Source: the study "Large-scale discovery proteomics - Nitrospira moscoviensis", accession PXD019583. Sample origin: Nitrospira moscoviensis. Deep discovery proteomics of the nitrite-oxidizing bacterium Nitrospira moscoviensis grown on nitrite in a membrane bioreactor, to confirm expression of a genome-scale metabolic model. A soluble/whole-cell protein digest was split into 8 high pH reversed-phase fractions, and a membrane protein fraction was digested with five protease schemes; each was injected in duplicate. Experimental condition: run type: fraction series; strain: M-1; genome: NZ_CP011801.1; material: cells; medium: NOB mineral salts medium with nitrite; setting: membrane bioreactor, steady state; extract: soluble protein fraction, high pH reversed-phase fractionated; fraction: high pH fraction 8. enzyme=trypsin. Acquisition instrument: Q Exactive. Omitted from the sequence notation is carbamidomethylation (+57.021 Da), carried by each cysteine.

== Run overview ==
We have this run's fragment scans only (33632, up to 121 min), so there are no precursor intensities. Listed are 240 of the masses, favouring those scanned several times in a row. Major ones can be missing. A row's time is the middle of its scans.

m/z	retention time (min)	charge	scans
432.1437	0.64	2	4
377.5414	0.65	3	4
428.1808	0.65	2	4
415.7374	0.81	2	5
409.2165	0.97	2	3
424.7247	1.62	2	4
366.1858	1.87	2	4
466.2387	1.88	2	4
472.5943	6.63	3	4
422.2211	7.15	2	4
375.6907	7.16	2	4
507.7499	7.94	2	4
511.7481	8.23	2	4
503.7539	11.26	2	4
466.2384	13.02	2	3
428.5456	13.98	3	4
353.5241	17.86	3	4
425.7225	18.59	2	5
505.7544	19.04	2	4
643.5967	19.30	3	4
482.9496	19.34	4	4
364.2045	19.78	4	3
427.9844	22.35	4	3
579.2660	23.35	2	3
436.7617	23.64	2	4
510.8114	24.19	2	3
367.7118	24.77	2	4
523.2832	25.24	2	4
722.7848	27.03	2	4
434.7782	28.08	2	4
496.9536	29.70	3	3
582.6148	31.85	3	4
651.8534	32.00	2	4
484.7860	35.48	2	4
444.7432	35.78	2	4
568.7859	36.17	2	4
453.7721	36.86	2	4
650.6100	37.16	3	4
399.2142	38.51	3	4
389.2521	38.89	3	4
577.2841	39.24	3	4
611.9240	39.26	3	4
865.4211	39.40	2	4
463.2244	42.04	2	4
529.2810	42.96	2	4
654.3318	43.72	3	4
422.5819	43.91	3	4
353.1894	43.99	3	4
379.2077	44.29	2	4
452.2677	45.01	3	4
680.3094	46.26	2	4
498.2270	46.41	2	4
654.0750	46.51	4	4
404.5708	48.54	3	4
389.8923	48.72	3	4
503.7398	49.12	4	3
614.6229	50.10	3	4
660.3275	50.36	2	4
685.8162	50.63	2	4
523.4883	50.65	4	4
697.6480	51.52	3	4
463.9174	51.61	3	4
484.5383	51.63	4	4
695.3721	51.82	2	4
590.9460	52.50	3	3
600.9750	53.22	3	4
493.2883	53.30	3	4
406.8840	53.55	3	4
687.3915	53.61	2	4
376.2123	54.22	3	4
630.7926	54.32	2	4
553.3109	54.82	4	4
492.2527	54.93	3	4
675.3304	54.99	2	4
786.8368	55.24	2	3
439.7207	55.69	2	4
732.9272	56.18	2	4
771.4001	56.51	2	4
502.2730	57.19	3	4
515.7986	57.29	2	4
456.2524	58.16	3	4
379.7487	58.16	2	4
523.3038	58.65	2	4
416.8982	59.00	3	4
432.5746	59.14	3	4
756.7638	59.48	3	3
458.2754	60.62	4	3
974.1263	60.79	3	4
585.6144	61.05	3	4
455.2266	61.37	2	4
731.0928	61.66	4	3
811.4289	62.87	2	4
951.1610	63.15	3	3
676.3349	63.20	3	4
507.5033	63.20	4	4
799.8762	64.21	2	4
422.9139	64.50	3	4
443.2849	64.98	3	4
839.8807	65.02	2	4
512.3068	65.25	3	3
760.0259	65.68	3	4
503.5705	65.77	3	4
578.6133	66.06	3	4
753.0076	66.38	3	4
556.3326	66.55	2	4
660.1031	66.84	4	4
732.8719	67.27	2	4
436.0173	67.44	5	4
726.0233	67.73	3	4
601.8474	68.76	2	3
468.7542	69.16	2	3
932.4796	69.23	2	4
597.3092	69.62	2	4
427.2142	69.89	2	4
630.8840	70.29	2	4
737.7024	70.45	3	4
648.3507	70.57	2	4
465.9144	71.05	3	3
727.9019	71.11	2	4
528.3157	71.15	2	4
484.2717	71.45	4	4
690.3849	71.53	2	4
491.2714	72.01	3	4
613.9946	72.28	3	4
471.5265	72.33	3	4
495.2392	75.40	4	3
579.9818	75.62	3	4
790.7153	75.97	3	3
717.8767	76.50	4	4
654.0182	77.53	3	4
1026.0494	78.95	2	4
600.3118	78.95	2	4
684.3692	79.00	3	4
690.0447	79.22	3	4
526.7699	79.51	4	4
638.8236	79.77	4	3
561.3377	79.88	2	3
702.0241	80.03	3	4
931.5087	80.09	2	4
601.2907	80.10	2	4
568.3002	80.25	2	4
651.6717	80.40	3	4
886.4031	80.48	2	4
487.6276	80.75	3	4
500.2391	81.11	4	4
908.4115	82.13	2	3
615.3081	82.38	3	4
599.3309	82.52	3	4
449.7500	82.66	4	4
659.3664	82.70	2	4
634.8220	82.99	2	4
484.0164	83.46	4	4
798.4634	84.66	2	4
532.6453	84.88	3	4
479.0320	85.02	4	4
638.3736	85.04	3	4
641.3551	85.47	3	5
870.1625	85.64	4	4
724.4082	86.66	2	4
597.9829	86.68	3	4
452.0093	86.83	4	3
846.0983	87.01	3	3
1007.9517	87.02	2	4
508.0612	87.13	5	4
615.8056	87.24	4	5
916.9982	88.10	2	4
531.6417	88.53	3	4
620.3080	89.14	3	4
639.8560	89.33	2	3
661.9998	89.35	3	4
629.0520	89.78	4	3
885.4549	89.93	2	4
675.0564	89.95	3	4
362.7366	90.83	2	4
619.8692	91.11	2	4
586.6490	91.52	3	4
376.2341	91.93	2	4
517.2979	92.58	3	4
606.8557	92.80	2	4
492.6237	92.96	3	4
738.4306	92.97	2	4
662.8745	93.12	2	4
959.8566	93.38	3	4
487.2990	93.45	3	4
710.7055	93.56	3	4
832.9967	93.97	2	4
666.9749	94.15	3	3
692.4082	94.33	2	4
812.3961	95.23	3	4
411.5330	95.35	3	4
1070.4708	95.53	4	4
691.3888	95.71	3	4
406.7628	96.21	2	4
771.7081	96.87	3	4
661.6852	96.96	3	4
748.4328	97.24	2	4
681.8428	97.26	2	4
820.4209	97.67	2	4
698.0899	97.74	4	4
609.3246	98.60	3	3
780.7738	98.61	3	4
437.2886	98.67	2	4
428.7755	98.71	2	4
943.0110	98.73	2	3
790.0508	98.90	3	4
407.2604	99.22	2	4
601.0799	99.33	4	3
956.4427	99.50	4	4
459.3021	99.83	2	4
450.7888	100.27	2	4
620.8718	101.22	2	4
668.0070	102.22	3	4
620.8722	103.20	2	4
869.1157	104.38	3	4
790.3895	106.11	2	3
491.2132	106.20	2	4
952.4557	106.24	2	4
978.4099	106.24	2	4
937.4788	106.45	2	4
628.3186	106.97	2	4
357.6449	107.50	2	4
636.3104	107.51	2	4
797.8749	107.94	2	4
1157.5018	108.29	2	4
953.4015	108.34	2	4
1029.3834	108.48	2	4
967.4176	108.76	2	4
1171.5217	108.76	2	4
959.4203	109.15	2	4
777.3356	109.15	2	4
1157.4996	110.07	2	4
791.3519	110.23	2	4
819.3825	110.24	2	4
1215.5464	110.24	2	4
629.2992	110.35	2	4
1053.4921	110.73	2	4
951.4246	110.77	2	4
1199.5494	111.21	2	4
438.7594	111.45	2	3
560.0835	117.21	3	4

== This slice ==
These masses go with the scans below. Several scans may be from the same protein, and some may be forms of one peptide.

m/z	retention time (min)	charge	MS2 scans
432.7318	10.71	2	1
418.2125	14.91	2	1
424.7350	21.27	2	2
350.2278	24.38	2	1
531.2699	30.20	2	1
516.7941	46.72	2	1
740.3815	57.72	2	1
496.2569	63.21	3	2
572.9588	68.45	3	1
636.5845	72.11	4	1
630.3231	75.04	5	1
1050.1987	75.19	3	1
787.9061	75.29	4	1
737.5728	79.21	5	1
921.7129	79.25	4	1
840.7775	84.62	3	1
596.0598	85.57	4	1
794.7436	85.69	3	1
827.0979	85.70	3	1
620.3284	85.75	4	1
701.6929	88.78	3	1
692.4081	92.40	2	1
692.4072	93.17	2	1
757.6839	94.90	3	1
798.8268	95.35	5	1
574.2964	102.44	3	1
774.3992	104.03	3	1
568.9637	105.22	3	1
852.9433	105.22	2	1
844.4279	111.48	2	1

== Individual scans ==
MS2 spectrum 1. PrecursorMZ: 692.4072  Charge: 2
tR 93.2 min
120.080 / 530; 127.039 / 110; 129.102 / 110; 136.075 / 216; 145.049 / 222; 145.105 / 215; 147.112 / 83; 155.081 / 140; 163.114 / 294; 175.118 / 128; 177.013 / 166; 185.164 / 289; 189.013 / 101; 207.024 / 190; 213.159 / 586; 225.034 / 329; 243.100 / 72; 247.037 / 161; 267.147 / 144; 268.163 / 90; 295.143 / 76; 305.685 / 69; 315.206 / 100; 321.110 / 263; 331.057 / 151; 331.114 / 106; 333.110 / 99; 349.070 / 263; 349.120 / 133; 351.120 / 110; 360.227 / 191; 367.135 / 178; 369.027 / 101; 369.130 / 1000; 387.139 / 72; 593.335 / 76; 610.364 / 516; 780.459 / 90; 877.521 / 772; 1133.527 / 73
Shortlist:
- LVFFPGIPPQLR | firm, 99%
From: histidine kinase (NITMOv2_1387, A0A0K2GAB1)
Peak identities: imm. F at 120.08 | y1 at 175.12 | a2 at 185.16 | b2 at 213.16 | int(PGI) at 268.16 | b3 at 360.23 | y5-NH3 at 593.34 | y5 at 610.36 | y8 at 877.52

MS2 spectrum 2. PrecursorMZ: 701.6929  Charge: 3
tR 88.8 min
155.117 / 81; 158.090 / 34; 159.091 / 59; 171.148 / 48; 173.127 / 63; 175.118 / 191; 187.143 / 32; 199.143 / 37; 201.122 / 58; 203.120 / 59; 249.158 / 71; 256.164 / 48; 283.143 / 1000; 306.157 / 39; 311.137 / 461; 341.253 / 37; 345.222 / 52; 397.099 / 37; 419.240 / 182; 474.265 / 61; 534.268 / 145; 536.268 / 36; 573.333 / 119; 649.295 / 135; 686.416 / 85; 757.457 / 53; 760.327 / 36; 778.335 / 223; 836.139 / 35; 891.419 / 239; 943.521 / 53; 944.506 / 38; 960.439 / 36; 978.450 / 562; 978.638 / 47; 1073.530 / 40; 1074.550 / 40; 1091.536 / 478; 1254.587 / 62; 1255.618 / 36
Shortlist:
- VVGLMSGTSGDGVDAALVEIGR | good, 90%
From: Anhydro-N-acetylmuramic acid kinase (anmK, A0A0K2G7A3)
Peak identities: y1-NH3 at 158.09 | a2 at 171.15 | y1 at 175.12 | b2 at 199.14 | b3 at 256.16 | y3 at 345.22 | y4 at 474.27 | y5 at 573.33 | y6 at 686.42 | y7 at 757.46 | y9 at 943.52

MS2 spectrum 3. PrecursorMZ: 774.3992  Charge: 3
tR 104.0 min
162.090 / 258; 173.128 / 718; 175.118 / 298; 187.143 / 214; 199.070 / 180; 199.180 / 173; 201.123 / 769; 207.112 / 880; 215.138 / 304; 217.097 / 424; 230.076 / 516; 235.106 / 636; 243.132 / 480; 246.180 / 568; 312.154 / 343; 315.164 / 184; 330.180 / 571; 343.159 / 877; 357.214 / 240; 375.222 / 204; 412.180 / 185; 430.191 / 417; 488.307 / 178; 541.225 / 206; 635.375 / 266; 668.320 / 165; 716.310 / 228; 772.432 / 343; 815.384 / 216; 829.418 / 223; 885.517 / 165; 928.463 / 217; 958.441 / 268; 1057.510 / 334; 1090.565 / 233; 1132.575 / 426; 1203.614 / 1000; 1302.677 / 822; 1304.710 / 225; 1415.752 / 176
Shortlist:
- FSLESLNDIVASCLHFIEVK | firm, 99%
From: histidine kinase (NITMOv2_1387, A0A0K2GAB1)
Peak identities: int(SL-CO) at 173.13 | int(SL) at 201.12 | a2 at 207.11 | int(LE-CO) at 215.14 | b2-H2O at 217.10 | int(ND) at 230.08 | b2 at 235.11 | int(LE) at 243.13 | y2 at 246.18 | int(SLN) at 315.16 | b3-H2O at 330.18 | int(LND) at 343.16 | y3-H2O at 357.21 | y3 at 375.22 | int(SLND) at 430.19 | y4 at 488.31 | y5 at 635.38 | y6 at 772.43 | y7 at 885.52 | y9 at 1132.58 | y10 at 1203.61 | y11 at 1302.68 | y12 at 1415.75

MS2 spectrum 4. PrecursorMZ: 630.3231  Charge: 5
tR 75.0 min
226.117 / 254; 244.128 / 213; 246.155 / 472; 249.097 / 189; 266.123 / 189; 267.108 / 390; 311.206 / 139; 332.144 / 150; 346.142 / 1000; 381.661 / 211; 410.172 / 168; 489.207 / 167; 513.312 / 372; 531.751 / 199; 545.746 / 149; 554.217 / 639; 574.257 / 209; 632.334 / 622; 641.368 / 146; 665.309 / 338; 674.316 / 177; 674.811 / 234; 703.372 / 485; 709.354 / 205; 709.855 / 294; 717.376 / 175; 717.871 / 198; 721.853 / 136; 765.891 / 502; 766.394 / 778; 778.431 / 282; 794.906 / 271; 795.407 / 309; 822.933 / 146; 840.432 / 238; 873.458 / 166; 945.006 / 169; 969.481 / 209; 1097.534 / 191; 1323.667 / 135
Shortlist:
- HESAEHAGTGLGLSIVHQIIQEHAGTVEAR | firm, 99%
From: histidine kinase (NITMOv2_1387, A0A0K2GAB1)
Peak identities: y2 at 246.16 | b2-H2O at 249.10 | int(HQ) at 266.12 | b2 at 267.11 | b6 2+ at 346.14 | b7 2+ at 381.66 | b8 2+ at 410.17 | b10 2+ at 489.21 | b11 2+ at 545.75 | b5 at 554.22 | b12 2+ at 574.26 | y6 at 632.33 | b14-H2O 2+ at 665.31 | b14 2+ at 674.32 | y7 at 703.37 | y13-H2O 2+ at 717.38 | y13-NH3 2+ at 717.87 | b15-H2O 2+ at 721.85 | y14 2+ at 794.91 | y14 2+ 13C at 795.41 | y8 at 840.43 | y9 at 969.48 | y10 at 1097.53

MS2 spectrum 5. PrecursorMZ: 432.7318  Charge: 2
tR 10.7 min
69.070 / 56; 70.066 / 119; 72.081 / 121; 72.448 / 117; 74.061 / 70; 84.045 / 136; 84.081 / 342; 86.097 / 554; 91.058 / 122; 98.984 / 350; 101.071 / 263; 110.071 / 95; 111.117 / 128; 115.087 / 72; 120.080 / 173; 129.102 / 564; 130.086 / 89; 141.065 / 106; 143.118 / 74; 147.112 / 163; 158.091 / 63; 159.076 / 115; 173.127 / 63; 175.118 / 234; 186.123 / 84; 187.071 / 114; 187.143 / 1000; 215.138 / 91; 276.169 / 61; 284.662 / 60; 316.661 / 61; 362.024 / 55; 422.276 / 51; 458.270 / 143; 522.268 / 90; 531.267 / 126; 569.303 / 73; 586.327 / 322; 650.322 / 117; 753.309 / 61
Shortlist:
- TLQTVM(ox)R | good, 95%
From: histidine kinase (NITMOv2_1387, A0A0K2GAB1)
Peak identities: imm. V at 72.08 | a1 at 74.06 | imm. Q-NH3 at 84.05 | imm. L/I at 86.10 | imm. Q at 101.07 | y1-NH3 at 158.09 | y1 at 175.12 | a2 at 187.14 | b2 at 215.14 | y5-H2O 2+ at 316.66 | y4-CH4SO at 458.27 | y4 at 522.27 | y5-CH4SO at 586.33 | y5 at 650.32

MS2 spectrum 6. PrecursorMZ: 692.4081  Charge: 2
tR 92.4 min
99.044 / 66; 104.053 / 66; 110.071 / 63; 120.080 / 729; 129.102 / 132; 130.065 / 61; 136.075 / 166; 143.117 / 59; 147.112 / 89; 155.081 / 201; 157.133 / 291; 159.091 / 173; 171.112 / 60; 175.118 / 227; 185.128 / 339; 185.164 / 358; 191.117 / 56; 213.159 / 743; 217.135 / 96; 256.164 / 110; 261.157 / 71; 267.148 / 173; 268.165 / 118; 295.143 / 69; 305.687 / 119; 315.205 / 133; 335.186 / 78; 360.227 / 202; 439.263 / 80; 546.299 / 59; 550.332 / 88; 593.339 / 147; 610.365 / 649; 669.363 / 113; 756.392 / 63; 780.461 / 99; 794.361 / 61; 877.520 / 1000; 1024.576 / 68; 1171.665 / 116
The same precursor as scan 1. The peaks in common include that scan's b2, b3, y1, y5 and y8.
Shortlist:
- LVFFPGIPPQLR | firm, 99%
From: histidine kinase (NITMOv2_1387, A0A0K2GAB1)
Peak identities: imm. F at 120.08 | int(GI-CO) at 143.12 | int(PG) at 155.08 | int(GI) at 171.11 | y1 at 175.12 | a2 at 185.16 | b2 at 213.16 | int(FF-CO) at 267.15 | int(PGI) at 268.17 | int(FF) at 295.14 | b3 at 360.23 | y8 2+ at 439.26 | y5-NH3 at 593.34 | y5 at 610.37 | y7 at 780.46 | y8 at 877.52 | y10 at 1171.67

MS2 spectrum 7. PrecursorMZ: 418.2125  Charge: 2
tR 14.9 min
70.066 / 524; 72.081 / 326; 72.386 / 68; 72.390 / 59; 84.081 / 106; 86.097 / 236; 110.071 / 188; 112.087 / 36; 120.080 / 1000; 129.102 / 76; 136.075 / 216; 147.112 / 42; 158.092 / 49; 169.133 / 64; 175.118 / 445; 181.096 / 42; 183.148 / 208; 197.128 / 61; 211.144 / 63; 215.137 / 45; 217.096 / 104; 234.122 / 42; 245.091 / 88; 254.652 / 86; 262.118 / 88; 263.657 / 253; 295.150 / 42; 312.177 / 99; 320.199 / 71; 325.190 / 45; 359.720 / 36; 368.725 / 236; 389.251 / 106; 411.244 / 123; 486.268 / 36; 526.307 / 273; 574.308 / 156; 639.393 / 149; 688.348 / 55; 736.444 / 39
Shortlist:
- FNGERGR | good, 85%
- another sequence or form | speculative, 15%
From: Malto-oligosyltrehalose synthase (NITMOv2_2800, A0A0K2GEB7)
Peak identities: imm. R-NH3 at 112.09 | imm. F at 120.08 | y1-NH3 at 158.09 | y1 at 175.12 | a2 at 234.12 | b2-NH3 at 245.09 | b2 at 262.12 | y5 at 574.31 | y6 at 688.35
Probable co-eluting peptide: VPLHTLR/2 at m/z 418.26, with b2 at 197.13 | y3 at 389.25 | y4 at 526.31 | y5 at 639.39 | y6 at 736.44

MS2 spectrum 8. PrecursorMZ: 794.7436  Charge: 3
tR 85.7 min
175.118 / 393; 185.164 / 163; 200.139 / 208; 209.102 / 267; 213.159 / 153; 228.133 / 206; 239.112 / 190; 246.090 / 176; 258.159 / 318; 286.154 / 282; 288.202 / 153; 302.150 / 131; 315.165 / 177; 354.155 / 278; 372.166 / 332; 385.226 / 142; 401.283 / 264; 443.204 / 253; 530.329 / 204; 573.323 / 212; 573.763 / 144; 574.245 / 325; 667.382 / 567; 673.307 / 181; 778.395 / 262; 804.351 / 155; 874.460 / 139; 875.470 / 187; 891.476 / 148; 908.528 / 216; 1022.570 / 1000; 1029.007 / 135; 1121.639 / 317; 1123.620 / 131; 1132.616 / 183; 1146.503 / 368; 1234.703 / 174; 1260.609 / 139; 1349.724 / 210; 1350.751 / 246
Shortlist:
- FSHAMVMNLDLVNLQHEIIR with an M+2 precursor | firm, 99%
From: histidine kinase (NITMOv2_1387, A0A0K2GAB1)
Peak identities: y1 at 175.12 | int(LV-CO) at 185.16 | int(NL-CO) at 200.14 | int(HA) at 209.10 | int(LV) at 213.16 | int(NL) at 228.13 | int(MN) at 246.09 | y2 at 288.20 | int(AMV) at 302.15 | b3-H2O at 354.16 | b3 at 372.17 | y3 at 401.28 | b4 at 443.20 | y4 at 530.33 | b10 2+ at 573.76 | b5 at 574.25 | y5 at 667.38 | b6 at 673.31 | b7 at 804.35 | y7 at 908.53 | y8 at 1022.57 | y9 at 1121.64 | b10 at 1146.50 | y10 at 1234.70

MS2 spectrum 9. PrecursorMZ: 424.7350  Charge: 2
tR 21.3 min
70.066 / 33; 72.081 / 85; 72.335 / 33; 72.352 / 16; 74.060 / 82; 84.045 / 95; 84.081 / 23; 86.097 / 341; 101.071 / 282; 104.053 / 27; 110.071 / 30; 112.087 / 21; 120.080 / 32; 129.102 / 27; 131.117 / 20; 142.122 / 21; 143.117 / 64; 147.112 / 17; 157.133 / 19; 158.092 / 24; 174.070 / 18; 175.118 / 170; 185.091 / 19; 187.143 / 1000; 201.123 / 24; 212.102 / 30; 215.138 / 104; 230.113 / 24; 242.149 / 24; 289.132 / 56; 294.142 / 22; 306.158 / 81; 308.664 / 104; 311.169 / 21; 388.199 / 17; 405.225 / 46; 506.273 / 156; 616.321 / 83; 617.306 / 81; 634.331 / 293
Relative to scan 5, the neutral mass is about 15.99 Da lighter. Shared peaks include that scan's b2 and y1. Moved by the same mass: scan 5's y4 to 506.27, y5 to 634.33.
Shortlist:
- TLQTVMR | firm, 99%
From: histidine kinase (NITMOv2_1387, A0A0K2GAB1)
Peak identities: imm. V at 72.08 | a1 at 74.06 | imm. Q-NH3 at 84.05 | imm. L/I at 86.10 | imm. Q at 101.07 | imm. M at 104.05 | imm. R-NH3 at 112.09 | y1-NH3 at 158.09 | y1 at 175.12 | a2 at 187.14 | int(TV) at 201.12 | int(QT-H2O) at 212.10 | b2 at 215.14 | int(QT) at 230.11 | int(LQ) at 242.15 | y2-NH3 at 289.13 | y2 at 306.16 | y5-H2O 2+ at 308.66 | y3-NH3 at 388.20 | y3 at 405.23 | y4 at 506.27 | y5-H2O at 616.32 | y5-NH3 at 617.31 | y5 at 634.33

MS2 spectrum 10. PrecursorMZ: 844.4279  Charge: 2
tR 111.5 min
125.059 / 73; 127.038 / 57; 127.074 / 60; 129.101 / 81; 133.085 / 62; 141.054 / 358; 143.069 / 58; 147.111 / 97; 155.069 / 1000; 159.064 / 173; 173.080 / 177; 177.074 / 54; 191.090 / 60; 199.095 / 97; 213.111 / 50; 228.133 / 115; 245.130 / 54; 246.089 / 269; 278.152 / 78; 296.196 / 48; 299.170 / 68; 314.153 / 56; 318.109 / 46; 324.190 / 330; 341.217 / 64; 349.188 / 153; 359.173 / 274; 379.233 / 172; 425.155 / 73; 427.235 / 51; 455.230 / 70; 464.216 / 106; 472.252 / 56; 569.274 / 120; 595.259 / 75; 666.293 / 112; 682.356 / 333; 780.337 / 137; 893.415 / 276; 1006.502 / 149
Shortlist:
- (pyro)-QVLMNLILNAMDAMK | firm, 99%
From: histidine kinase (NITMOv2_1387, A0A0K2GAB1)
Peak identities: y1-H2O at 129.10 | y1 at 147.11 | y2 at 278.15 | a3 at 296.20 | int(LNA) at 299.17 | int(AMD) at 318.11 | b3 at 324.19 | int(NLI) at 341.22 | y3 at 349.19 | int(LMN) at 359.17 | a4 at 427.24 | b4 at 455.23 | y4 at 464.22 | b5 at 569.27 | y5 at 595.26 | y6 at 666.29 | b6 at 682.36 | y7 at 780.34 | y8 at 893.42 | y9 at 1006.50

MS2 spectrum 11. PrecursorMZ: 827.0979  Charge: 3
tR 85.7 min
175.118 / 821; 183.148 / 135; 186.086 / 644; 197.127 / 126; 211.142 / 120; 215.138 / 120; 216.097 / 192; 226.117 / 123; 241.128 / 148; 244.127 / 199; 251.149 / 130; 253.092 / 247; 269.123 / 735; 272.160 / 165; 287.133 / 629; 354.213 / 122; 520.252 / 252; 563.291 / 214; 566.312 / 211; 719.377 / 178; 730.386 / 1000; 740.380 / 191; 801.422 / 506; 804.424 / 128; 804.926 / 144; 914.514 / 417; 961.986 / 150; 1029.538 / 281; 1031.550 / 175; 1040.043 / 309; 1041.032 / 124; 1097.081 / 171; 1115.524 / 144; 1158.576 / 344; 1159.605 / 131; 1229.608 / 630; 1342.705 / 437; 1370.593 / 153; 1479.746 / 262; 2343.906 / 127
Shortlist:
- ANTLGVSIDKHLAEDLAPIMVDR with an M+1 precursor | good, 90%
From: histidine kinase (NITMOv2_1387, A0A0K2GAB1)
Peak identities: y1 at 175.12 | int(PI-CO) at 183.15 | b2 at 186.09 | int(TL-H2O) at 197.13 | int(PI) at 211.14 | int(TL) at 215.14 | int(NT) at 216.10 | int(DK) at 244.13 | int(HL) at 251.15 | b3-H2O at 269.12 | int(TLG) at 272.16 | b3 at 287.13 | y4 at 520.25 | y6 at 730.39 | y13 2+ at 740.38 | y7 at 801.42 | y14 2+ at 804.42 | y14 2+ 13C at 804.93 | y8 at 914.51 | y17 2+ at 961.99 | y9 at 1029.54 | y19 2+ at 1040.04 | y10 at 1158.58 | y11 at 1229.61 | y12 at 1342.71 | y13 at 1479.75

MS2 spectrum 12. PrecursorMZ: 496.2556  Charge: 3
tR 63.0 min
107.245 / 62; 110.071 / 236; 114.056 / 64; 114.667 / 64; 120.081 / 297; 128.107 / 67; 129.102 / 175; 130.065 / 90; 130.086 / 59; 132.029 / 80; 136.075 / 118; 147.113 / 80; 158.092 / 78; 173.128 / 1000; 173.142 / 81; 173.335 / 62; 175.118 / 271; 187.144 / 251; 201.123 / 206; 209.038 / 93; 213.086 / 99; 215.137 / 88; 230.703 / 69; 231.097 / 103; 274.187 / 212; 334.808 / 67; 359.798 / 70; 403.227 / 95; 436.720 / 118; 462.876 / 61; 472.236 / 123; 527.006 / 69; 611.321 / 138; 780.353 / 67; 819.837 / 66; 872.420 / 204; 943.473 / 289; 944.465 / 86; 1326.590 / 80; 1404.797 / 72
Shortlist:
- SLETIAGGFAHEVR | firm, 99%
From: histidine kinase (NITMOv2_1387, A0A0K2GAB1)
Peak identities: imm. H at 110.07 | imm. F at 120.08 | y1-NH3 at 158.09 | a2 at 173.13 | y1 at 175.12 | int(TI-CO) at 187.14 | b2 at 201.12 | int(ET-H2O) at 213.09 | int(TI) at 215.14 | int(ET) at 231.10 | y2 at 274.19 | y3 at 403.23 | y8 2+ at 436.72 | y9 2+ at 472.24 | y5 at 611.32 | y8 at 872.42 | y9 at 943.47

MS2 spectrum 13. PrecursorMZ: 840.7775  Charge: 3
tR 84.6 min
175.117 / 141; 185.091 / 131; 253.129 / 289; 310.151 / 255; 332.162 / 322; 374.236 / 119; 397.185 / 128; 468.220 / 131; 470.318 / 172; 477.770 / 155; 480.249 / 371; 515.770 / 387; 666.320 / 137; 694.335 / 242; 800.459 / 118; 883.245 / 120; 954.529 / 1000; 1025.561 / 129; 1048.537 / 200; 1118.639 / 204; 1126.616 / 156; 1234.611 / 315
Shortlist:
- ATHLAGDPITAMLTTAPGNGAAIGGLK with an M+1 precursor | good, 90%
From: Phosphoglucomutase (pgm, A0A0K2GD12)
Peak identities: b3 at 310.15 | y4 at 374.24 | int(PGNGAA) at 468.22 | y11 2+ at 477.77 | b10-H2O 2+ at 480.25 | b11-H2O 2+ at 515.77 | b7 at 666.32 | y9 at 800.46 | y11 at 954.53 | y12 at 1025.56 | b11 at 1048.54 | y13 at 1126.62

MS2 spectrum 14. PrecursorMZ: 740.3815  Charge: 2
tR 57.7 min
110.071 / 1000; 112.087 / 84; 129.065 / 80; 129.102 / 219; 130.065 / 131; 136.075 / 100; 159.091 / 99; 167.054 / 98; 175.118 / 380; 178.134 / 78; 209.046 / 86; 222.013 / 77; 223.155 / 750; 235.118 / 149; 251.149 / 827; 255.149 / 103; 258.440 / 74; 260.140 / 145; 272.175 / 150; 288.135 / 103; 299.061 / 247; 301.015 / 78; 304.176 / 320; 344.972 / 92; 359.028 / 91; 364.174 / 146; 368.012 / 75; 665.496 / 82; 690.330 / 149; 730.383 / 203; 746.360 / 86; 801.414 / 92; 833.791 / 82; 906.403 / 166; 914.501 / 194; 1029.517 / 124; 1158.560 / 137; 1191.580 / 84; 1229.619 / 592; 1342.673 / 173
Shortlist:
- HLAEDLAPIMVDR | firm, 99%
From: histidine kinase (NITMOv2_1387, A0A0K2GAB1)
Peak identities: imm. H at 110.07 | imm. R-NH3 at 112.09 | y1 at 175.12 | a2 at 223.16 | b2 at 251.15 | b3-H2O at 304.18 | y6 at 730.38 | y7 at 801.41 | y8 at 914.50 | y9 at 1029.52 | y10 at 1158.56 | y11 at 1229.62 | y12 at 1342.67

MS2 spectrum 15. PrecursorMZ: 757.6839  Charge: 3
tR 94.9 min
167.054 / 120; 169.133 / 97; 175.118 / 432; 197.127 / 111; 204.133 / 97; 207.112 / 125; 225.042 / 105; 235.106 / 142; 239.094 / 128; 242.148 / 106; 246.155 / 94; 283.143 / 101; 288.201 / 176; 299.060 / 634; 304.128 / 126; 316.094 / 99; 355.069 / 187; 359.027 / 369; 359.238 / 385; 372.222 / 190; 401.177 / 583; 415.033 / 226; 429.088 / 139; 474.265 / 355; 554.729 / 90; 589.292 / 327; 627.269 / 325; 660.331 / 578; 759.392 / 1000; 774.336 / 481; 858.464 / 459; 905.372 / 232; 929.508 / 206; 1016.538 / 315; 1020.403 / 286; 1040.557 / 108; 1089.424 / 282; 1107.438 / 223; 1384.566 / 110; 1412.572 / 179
Shortlist:
- REDPEFMDSFSAVVADDLAR with an M+1 precursor | firm, 99%
From: histidine kinase (NITMOv2_1387, A0A0K2GAB1)
Peak identities: y1 at 175.12 | int(SF-CO) at 207.11 | int(SF) at 235.11 | y2 at 246.16 | y3 at 359.24 | b3 at 401.18 | y4 at 474.27 | y5 at 589.29 | b5 at 627.27 | y6 at 660.33 | y7 at 759.39 | b6 at 774.34 | y8 at 858.46 | b7 at 905.37 | y9 at 929.51 | y10 at 1016.54 | b8 at 1020.40 | b9-H2O at 1089.42 | b9 at 1107.44 | b12 at 1412.57

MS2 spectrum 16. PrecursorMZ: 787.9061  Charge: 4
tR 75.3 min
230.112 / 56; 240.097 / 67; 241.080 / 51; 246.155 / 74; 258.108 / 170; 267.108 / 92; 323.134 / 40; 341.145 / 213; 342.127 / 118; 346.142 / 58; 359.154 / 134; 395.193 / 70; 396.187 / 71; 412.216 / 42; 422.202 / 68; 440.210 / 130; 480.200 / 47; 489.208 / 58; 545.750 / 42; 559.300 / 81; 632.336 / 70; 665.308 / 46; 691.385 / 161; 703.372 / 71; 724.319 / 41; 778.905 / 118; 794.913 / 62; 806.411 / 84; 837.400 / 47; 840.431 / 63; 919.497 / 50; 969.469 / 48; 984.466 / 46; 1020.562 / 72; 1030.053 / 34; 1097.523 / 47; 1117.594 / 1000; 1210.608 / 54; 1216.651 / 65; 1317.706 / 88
Shortlist:
- HESAEHAGTGLGLSIVHQIIQEHAGTVEAR with an M+1 precursor | good, 90%
From: histidine kinase (NITMOv2_1387, A0A0K2GAB1)
Peak identities: int(AGT) at 230.11 | y2 at 246.16 | b2 at 267.11 | b6 2+ at 346.14 | b10-H2O 2+ at 480.20 | b10 2+ at 489.21 | b11 2+ at 545.75 | y6 at 632.34 | b14-H2O 2+ at 665.31 | y7 at 703.37 | y14 2+ at 794.91 | y8 at 840.43 | y9 at 969.47 | y19-H2O 2+ at 1020.56 | y10 at 1097.52 | y11 at 1210.61

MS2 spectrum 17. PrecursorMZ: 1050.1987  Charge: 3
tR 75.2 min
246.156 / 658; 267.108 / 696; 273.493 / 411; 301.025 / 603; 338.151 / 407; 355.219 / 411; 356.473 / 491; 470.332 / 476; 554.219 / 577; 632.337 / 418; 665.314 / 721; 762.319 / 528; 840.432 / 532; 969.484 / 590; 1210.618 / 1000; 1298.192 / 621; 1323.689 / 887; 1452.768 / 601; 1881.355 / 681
Shortlist:
- HESAEHAGTGLGLSIVHQIIQEHAGTVEAR with an M+1 precursor | good, 90%
From: histidine kinase (NITMOv2_1387, A0A0K2GAB1)
Peak identities: y2 at 246.16 | b2 at 267.11 | b5 at 554.22 | y6 at 632.34 | b14-H2O 2+ at 665.31 | b7 at 762.32 | y8 at 840.43 | y9 at 969.48 | y11 at 1210.62 | y12 at 1323.69

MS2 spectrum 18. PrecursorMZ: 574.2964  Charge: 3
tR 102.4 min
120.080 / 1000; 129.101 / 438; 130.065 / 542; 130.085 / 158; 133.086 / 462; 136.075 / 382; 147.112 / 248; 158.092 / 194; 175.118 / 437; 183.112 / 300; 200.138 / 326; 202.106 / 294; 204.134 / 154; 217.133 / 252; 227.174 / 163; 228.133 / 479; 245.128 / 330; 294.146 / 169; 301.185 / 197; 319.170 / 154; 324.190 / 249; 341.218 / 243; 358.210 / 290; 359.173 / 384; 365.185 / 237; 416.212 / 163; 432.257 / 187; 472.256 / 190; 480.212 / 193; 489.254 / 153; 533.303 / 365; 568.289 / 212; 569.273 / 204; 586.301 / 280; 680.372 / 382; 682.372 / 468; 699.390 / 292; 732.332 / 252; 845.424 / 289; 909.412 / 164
Shortlist:
- QVLMNLILNAMDAM(ox)K | firm, 99%
From: histidine kinase (NITMOv2_1387, A0A0K2GAB1)
Peak identities: y1-H2O at 129.10 | y1-NH3 at 130.09 | y1 at 147.11 | a2 at 200.14 | b2 at 228.13 | y2 at 294.15 | y3-CH4SO at 301.19 | b3-NH3 at 324.19 | b3 at 341.22 | int(LMN) at 359.17 | y3 at 365.19 | y4-CH4SO at 416.21 | b4 at 472.26 | y4 at 480.21 | y10 2+ at 568.29 | b5-NH3 at 569.27 | b5 at 586.30 | b6 at 699.39 | y7-CH4SO at 732.33 | y8 at 909.41

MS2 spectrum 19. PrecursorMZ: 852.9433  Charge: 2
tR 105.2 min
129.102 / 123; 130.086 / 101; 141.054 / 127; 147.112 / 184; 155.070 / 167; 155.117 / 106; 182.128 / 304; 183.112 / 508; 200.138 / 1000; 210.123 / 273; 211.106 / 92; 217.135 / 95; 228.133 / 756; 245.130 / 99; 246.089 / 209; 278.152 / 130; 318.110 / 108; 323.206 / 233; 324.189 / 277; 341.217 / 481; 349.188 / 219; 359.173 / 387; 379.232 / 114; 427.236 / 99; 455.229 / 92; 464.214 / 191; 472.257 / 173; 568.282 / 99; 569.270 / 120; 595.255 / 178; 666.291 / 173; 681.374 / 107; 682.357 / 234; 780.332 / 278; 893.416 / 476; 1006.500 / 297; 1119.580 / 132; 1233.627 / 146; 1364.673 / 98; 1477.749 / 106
Compared with scan 18, the neutral mass is about 16.00 Da lighter. Recurring here: scan 18's b2, b3, b4 and y1. Moved by the same mass: that scan's y2 to 278.15, y3 to 349.19, y4 to 464.21, y8 to 893.42.
Shortlist:
- QVLMNLILNAMDAMK | firm, 99%
From: histidine kinase (NITMOv2_1387, A0A0K2GAB1)
Peak identities: y1-H2O at 129.10 | y1-NH3 at 130.09 | y1 at 147.11 | a2 at 200.14 | b2-H2O at 210.12 | b2-NH3 at 211.11 | int(LM-CO) at 217.14 | b2 at 228.13 | int(LM) at 245.13 | int(MN) at 246.09 | y2 at 278.15 | int(AMD) at 318.11 | b3-H2O at 323.21 | b3-NH3 at 324.19 | b3 at 341.22 | y3 at 349.19 | int(LMN) at 359.17 | b4-NH3 at 455.23 | y4 at 464.21 | b4 at 472.26 | b5-H2O at 568.28 | b5-NH3 at 569.27 | y5 at 595.26 | y6 at 666.29 | b6-H2O at 681.37 | b6-NH3 at 682.36 | y7 at 780.33 | y8 at 893.42 | y9 at 1006.50 | y10 at 1119.58 | y11 at 1233.63 | y12 at 1364.67 | y13 at 1477.75

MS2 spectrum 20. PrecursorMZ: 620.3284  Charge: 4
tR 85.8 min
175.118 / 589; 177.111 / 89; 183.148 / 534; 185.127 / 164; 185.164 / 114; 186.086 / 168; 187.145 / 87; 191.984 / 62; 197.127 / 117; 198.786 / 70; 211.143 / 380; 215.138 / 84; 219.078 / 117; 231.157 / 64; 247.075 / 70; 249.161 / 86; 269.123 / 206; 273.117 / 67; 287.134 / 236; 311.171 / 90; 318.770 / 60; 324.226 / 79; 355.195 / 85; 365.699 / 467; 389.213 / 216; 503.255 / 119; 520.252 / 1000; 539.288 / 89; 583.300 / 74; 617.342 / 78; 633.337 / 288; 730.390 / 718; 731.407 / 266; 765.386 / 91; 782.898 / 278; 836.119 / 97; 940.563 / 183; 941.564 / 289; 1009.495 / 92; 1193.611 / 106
Shortlist:
- ANTLGVSIDKHLAEDLAPIMVDR | good, 90%
From: histidine kinase (NITMOv2_1387, A0A0K2GAB1)
Peak identities: y1 at 175.12 | int(PI-CO) at 183.15 | int(LA) at 185.13 | b2 at 186.09 | int(TL-CO) at 187.15 | int(TL-H2O) at 197.13 | int(PI) at 211.14 | int(TL) at 215.14 | b3-H2O at 269.12 | y2-NH3 at 273.12 | b3 at 287.13 | y6 2+ at 365.70 | y3 at 389.21 | y4 at 520.25 | y5 at 633.34 | y6 at 730.39 | b15 2+ at 782.90

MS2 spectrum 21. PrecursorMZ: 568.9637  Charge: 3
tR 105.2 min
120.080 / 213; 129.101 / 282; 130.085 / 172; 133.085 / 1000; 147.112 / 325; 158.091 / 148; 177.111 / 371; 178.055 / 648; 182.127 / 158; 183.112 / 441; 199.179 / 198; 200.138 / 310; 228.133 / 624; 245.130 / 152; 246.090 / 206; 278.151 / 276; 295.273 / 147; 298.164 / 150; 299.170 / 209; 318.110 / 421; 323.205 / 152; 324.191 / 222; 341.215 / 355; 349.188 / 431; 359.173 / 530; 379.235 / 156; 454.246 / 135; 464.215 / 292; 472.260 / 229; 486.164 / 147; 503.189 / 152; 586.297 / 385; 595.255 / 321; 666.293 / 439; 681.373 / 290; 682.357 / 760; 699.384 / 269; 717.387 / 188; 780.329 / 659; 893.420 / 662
The same neutral mass as scan 19, in a different charge state and at about the same time. The peaks in common include that scan's y1, y2, y3, y4, y5, y6, y7 and y8.
Shortlist:
- QVLMNLILNAMDAMK | firm, 99%
From: histidine kinase (NITMOv2_1387, A0A0K2GAB1)
Peak identities: y1-H2O at 129.10 | y1-NH3 at 130.09 | y1 at 147.11 | a2 at 200.14 | b2 at 228.13 | int(LM) at 245.13 | int(MN) at 246.09 | y2 at 278.15 | int(LNA) at 299.17 | int(AMD) at 318.11 | b3-H2O at 323.21 | b3-NH3 at 324.19 | b3 at 341.22 | y3 at 349.19 | int(LMN) at 359.17 | b4-H2O at 454.25 | y4 at 464.22 | b4 at 472.26 | b5 at 586.30 | y5 at 595.26 | y6 at 666.29 | b6-H2O at 681.37 | b6-NH3 at 682.36 | b6 at 699.38 | y7 at 780.33 | y8 at 893.42

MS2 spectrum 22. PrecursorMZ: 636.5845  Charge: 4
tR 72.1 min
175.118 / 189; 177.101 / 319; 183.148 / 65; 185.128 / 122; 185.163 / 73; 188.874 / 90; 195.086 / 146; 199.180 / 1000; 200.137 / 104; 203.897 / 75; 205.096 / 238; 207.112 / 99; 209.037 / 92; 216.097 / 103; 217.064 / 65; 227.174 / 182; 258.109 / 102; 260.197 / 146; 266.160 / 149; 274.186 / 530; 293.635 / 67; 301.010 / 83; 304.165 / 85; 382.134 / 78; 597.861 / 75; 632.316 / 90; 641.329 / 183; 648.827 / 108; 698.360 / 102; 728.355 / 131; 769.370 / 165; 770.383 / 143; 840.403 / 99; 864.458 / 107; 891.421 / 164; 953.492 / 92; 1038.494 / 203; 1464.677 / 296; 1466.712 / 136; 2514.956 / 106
Shortlist:
- LIGFVNLGHKPSLEFYSHDELK | good, 90%
From: histidine kinase (NITMOv2_1387, A0A0K2GAB1)
Peak identities: a2 at 199.18 | b2 at 227.17 | y2 at 260.20 | int(GFV) at 304.17 | int(HDE) at 382.13 | y5 at 641.33 | y6 at 728.36 | y7 at 891.42 | y8 at 1038.49 | y12 at 1464.68

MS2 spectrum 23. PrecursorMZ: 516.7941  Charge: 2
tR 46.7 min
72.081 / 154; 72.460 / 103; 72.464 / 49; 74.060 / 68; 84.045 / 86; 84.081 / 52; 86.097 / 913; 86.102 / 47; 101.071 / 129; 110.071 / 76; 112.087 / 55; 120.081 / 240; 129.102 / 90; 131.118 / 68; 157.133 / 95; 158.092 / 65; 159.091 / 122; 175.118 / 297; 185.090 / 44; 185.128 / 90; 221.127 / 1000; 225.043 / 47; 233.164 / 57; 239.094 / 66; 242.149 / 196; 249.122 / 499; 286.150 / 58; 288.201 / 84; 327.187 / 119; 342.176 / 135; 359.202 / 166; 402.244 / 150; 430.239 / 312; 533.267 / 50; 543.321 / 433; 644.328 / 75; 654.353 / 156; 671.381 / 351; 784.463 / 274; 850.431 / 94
Shortlist:
- TFIQLAPSR | firm, 99%
From: histidine kinase (NITMOv2_1387, A0A0K2GAB1)
Peak identities: a1 at 74.06 | imm. Q-NH3 at 84.05 | imm. L/I at 86.10 | imm. Q at 101.07 | imm. R-NH3 at 112.09 | imm. F at 120.08 | int(LA-CO) at 157.13 | y1-NH3 at 158.09 | y1 at 175.12 | int(PS) at 185.09 | int(LA) at 185.13 | a2 at 221.13 | int(IQ) at 242.15 | b2 at 249.12 | y6-H2O 2+ at 327.19 | y3-NH3 at 342.18 | y3 at 359.20 | y4 at 430.24 | y5 at 543.32 | y6-NH3 at 654.35 | y6 at 671.38 | y7 at 784.46

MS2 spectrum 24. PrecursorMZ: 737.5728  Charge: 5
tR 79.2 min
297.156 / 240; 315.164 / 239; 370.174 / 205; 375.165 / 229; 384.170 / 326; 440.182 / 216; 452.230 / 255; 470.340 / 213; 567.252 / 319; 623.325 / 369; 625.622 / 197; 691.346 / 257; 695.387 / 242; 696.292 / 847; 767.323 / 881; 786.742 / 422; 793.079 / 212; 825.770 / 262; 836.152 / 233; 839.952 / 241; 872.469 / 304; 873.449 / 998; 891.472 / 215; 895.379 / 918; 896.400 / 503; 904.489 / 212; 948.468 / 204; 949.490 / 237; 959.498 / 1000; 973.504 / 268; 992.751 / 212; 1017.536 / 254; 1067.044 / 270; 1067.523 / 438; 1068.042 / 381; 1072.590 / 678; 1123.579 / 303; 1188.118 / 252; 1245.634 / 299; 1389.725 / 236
Shortlist:
- ASHGVDEAQVNTVQLTSHEAFAGFLLSCNRPVVK with an M+2 precursor | good, 85%
- another sequence or form | speculative, 15%
From: histidine kinase (NITMOv2_1387, A0A0K2GAB1)
Peak identities: int(VNT-H2O) at 297.16 | int(VNT) at 315.16 | b8-H2O 2+ at 375.17 | b8 2+ at 384.17 | b5 at 452.23 | b6 at 567.25 | y12 2+ at 695.39 | b7 at 696.29 | b8 at 767.32 | y15 2+ at 839.95 | y7 at 872.47 | b9 at 895.38 | y16 2+ at 904.49 | y8 at 959.50 | y19 2+ at 1067.04 | y9 at 1072.59 | y20 2+ at 1123.58

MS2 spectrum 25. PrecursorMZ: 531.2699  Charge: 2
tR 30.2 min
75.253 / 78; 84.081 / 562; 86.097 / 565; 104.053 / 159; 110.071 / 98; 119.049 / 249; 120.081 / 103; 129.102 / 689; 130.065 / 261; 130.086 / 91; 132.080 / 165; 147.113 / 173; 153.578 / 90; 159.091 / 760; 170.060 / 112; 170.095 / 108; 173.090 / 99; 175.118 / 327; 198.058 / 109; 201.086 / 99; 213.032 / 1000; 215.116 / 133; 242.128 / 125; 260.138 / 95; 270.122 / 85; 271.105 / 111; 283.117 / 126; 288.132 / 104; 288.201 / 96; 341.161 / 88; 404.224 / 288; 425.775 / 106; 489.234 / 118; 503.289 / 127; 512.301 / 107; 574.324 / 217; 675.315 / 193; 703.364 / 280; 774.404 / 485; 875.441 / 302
Shortlist:
- WTAEAVGTAR | firm, 99%
From: Anhydro-N-acetylmuramic acid kinase (anmK, A0A0K2G7A3)
Peak identities: imm. W at 159.09 | y1 at 175.12 | a2 at 260.14 | b2-H2O at 270.12 | b2 at 288.13 | b3-H2O at 341.16 | y4 at 404.22 | y5 at 503.29 | y6 at 574.32 | y7 at 703.36 | y8 at 774.40 | y9 at 875.44

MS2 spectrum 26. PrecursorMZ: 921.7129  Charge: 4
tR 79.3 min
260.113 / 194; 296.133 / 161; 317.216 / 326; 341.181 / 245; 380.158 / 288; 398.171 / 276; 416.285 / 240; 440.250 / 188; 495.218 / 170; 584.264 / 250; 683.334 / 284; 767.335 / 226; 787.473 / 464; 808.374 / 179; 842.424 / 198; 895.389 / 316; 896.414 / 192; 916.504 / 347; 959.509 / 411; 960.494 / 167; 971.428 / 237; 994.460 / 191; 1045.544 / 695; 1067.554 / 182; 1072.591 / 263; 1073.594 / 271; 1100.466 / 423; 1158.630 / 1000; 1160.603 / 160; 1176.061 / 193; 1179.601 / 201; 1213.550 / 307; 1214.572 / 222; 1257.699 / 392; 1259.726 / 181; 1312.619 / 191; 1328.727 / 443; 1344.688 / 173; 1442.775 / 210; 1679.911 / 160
Shortlist:
- ASHGVDEAQVNTVQLTSHEAFAGFLLSCNRPVVK with an M+2 precursor | tentative, 55%
- another sequence or form | tentative, 45%
From: histidine kinase (NITMOv2_1387, A0A0K2GAB1), if the peptide is right
Peak identities: b3 at 296.13 | b8 at 767.34 | b9 at 895.39 | y8 at 959.51 | b10 at 994.46 | y9 at 1072.59 | y9 13C at 1073.59 | y24 2+ at 1344.69 | y13-H2O at 1442.78

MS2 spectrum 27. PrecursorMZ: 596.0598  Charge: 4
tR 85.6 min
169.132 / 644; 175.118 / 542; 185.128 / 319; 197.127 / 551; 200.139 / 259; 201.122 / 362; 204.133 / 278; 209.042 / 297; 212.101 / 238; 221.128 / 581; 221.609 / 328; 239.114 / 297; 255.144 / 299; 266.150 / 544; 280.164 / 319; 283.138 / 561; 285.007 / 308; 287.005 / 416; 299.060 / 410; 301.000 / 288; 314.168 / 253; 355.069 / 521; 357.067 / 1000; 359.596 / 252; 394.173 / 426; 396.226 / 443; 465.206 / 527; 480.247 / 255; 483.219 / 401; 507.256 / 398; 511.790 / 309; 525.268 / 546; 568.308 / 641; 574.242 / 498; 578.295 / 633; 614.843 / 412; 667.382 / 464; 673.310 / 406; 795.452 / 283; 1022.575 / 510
Shortlist:
- FSHAMVMNLDLVNLQHEIIR with an M+1 precursor | good, 90%
From: histidine kinase (NITMOv2_1387, A0A0K2GAB1)
Peak identities: y1 at 175.12 | y8 2+ at 511.79 | b5 at 574.24 | y5 at 667.38 | b6 at 673.31 | y6 at 795.45 | y8 at 1022.58

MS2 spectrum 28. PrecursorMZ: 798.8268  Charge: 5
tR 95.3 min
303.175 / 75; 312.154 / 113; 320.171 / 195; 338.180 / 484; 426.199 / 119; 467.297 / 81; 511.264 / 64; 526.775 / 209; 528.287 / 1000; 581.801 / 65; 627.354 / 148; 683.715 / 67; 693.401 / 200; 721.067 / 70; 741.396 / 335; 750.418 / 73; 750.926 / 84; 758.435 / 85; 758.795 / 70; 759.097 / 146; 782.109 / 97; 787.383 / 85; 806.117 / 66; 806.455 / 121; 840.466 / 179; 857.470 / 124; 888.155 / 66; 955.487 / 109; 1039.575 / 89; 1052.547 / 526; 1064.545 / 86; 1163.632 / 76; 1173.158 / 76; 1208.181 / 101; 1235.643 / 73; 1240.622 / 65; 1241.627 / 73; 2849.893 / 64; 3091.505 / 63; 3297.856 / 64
Shortlist:
- SLHPLAGKPAPVSMLVDVPHLLAAYTEQPDVNVPQQR with an M+2 precursor | good, 90%
From: Phosphoglucomutase (pgm, A0A0K2GD12)
Peak identities: y2 at 303.18 | int(DVP) at 312.15 | b3-H2O at 320.17 | b3 at 338.18 | int(PDVN) at 426.20 | int(PLAGK) at 467.30 | y4-NH3 at 511.26 | y9 2+ at 526.78 | y4 at 528.29 | y10-H2O 2+ at 581.80 | y5 at 627.35 | y6 at 741.40 | b15 2+ at 750.42 | b15 2+ 13C at 750.93 | b22 3+ at 758.44 | b23 3+ at 782.11 | y13 2+ at 787.38 | y7 at 840.47 | b17 2+ at 857.47 | y8 at 955.49 | y9 at 1052.55 | b24 2+ at 1208.18

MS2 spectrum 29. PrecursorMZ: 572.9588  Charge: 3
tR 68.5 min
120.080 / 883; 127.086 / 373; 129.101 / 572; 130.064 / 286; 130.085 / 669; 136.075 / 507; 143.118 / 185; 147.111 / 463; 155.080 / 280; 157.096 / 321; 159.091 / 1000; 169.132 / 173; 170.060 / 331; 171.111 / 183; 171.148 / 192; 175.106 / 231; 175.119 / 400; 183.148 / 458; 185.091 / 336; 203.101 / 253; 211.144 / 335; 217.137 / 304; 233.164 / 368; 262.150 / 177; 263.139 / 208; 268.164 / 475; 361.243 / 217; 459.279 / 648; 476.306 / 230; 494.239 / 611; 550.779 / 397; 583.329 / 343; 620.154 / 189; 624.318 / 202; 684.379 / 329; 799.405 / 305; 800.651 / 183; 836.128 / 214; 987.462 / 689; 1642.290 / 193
Shortlist:
- TTGPLFLGMDTHALSR | firm, 99%
From: Phosphoglucomutase (pgm, A0A0K2GD12)
Peak identities: imm. F at 120.08 | a2 at 175.11 | y1 at 175.12 | b2-H2O at 185.09 | b2 at 203.10 | y2 at 262.15 | int(GPL) at 268.16 | y9 2+ at 494.24 | y10 2+ at 550.78 | y5 at 583.33 | y11 2+ at 624.32 | y6 at 684.38 | y7 at 799.41 | y9 at 987.46

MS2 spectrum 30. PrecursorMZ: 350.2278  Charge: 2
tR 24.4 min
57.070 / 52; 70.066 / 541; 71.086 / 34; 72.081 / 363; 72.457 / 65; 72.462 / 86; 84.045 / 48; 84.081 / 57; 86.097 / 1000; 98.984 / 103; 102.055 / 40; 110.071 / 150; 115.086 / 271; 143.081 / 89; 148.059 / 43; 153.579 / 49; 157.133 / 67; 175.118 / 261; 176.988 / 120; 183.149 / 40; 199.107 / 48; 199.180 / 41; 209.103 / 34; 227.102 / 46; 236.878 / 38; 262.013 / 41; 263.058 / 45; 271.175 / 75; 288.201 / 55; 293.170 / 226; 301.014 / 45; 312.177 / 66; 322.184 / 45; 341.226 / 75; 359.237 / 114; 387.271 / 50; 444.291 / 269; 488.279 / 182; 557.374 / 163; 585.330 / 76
Shortlist:
- AALGVIR | firm, 99%
From: Anhydro-N-acetylmuramic acid kinase (anmK, A0A0K2G7A3)
Peak identities: imm. V at 72.08 | imm. L/I at 86.10 | a2 at 115.09 | b2 at 143.08 | y1 at 175.12 | y2-NH3 at 271.18 | y2 at 288.20 | precursor-H2O 2+ at 341.23 | y3 at 387.27 | y4 at 444.29 | y5 at 557.37

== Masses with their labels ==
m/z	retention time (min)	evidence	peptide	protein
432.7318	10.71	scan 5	TLQTVM(ox)R	histidine kinase (A0A0K2GAB1)
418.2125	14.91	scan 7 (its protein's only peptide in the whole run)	FNGERGR	Malto-oligosyltrehalose synthase (A0A0K2GEB7) (rests on one peptide)
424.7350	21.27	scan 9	TLQTVMR	histidine kinase (A0A0K2GAB1)
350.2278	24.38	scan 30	AALGVIR	anmK
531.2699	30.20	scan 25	WTAEAVGTAR	anmK
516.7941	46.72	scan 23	TFIQLAPSR	histidine kinase (A0A0K2GAB1)
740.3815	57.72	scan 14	HLAEDLAPIMVDR	histidine kinase (A0A0K2GAB1)
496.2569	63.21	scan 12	SLETIAGGFAHEVR	histidine kinase (A0A0K2GAB1)
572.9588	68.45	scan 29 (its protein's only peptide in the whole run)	TTGPLFLGMDTHALSR	pgm (rests on one peptide)
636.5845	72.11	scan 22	LIGFVNLGHKPSLEFYSHDELK	histidine kinase (A0A0K2GAB1)
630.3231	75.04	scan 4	HESAEHAGTGLGLSIVHQIIQEHAGTVEAR	histidine kinase (A0A0K2GAB1)
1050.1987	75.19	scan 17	HESAEHAGTGLGLSIVHQIIQEHAGTVEAR with an M+1 precursor	histidine kinase (A0A0K2GAB1)
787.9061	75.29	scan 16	HESAEHAGTGLGLSIVHQIIQEHAGTVEAR with an M+1 precursor	histidine kinase (A0A0K2GAB1)
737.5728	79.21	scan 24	ASHGVDEAQVNTVQLTSHEAFAGFLLSCNRPVVK with an M+2 precursor	histidine kinase (A0A0K2GAB1)
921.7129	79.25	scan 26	ASHGVDEAQVNTVQLTSHEAFAGFLLSCNRPVVK with an M+2 precursor (uncertain)	histidine kinase (A0A0K2GAB1), if the peptide is right
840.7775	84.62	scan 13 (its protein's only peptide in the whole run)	ATHLAGDPITAMLTTAPGNGAAIGGLK with an M+1 precursor	pgm (rests on one peptide)
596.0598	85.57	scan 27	FSHAMVMNLDLVNLQHEIIR with an M+1 precursor	histidine kinase (A0A0K2GAB1)
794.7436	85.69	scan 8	FSHAMVMNLDLVNLQHEIIR with an M+2 precursor	histidine kinase (A0A0K2GAB1)
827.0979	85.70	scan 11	ANTLGVSIDKHLAEDLAPIMVDR with an M+1 precursor	histidine kinase (A0A0K2GAB1)
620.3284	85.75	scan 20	ANTLGVSIDKHLAEDLAPIMVDR	histidine kinase (A0A0K2GAB1)
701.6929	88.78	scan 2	VVGLMSGTSGDGVDAALVEIGR	anmK
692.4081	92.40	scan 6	LVFFPGIPPQLR	histidine kinase (A0A0K2GAB1)
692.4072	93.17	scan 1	LVFFPGIPPQLR	histidine kinase (A0A0K2GAB1)
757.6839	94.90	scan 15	REDPEFMDSFSAVVADDLAR with an M+1 precursor	histidine kinase (A0A0K2GAB1)
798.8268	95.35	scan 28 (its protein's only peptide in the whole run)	SLHPLAGKPAPVSMLVDVPHLLAAYTEQPDVNVPQQR with an M+2 precursor	pgm (rests on one peptide)
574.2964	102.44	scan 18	QVLMNLILNAMDAM(ox)K	histidine kinase (A0A0K2GAB1)
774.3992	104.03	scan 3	FSLESLNDIVASCLHFIEVK	histidine kinase (A0A0K2GAB1)
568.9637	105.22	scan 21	QVLMNLILNAMDAMK	histidine kinase (A0A0K2GAB1)
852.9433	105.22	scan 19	QVLMNLILNAMDAMK	histidine kinase (A0A0K2GAB1)
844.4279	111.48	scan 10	(pyro)-QVLMNLILNAMDAMK	histidine kinase (A0A0K2GAB1)

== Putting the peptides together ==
- Scans 1, 3, 4, 5, 6, 8, 9, 10, 11, 12, 14, 15, 16, 17, 18, 19, 20, 21, 22, 23, 24 and 27: 13 peptides of histidine kinase (NITMOv2_1387, A0A0K2GAB1). These scans cover residues 309-335, 355-388, 427-448, 485-498, 506-534, 553-595, 600-614, 664-693 and 728-739 of its 747 residues. Scan 26 may belong here too.
- Scans 2, 25 and 30: 3 peptides of Anhydro-N-acetylmuramic acid kinase (anmK, A0A0K2G7A3). These scans cover residues 3-24, 75-81 and 286-295 of its 398 residues.
- Scans 13, 28 and 29: 3 peptides of Phosphoglucomutase (pgm, A0A0K2GD12). These scans cover residues 2-38, 76-91 and 471-497 of its 547 residues.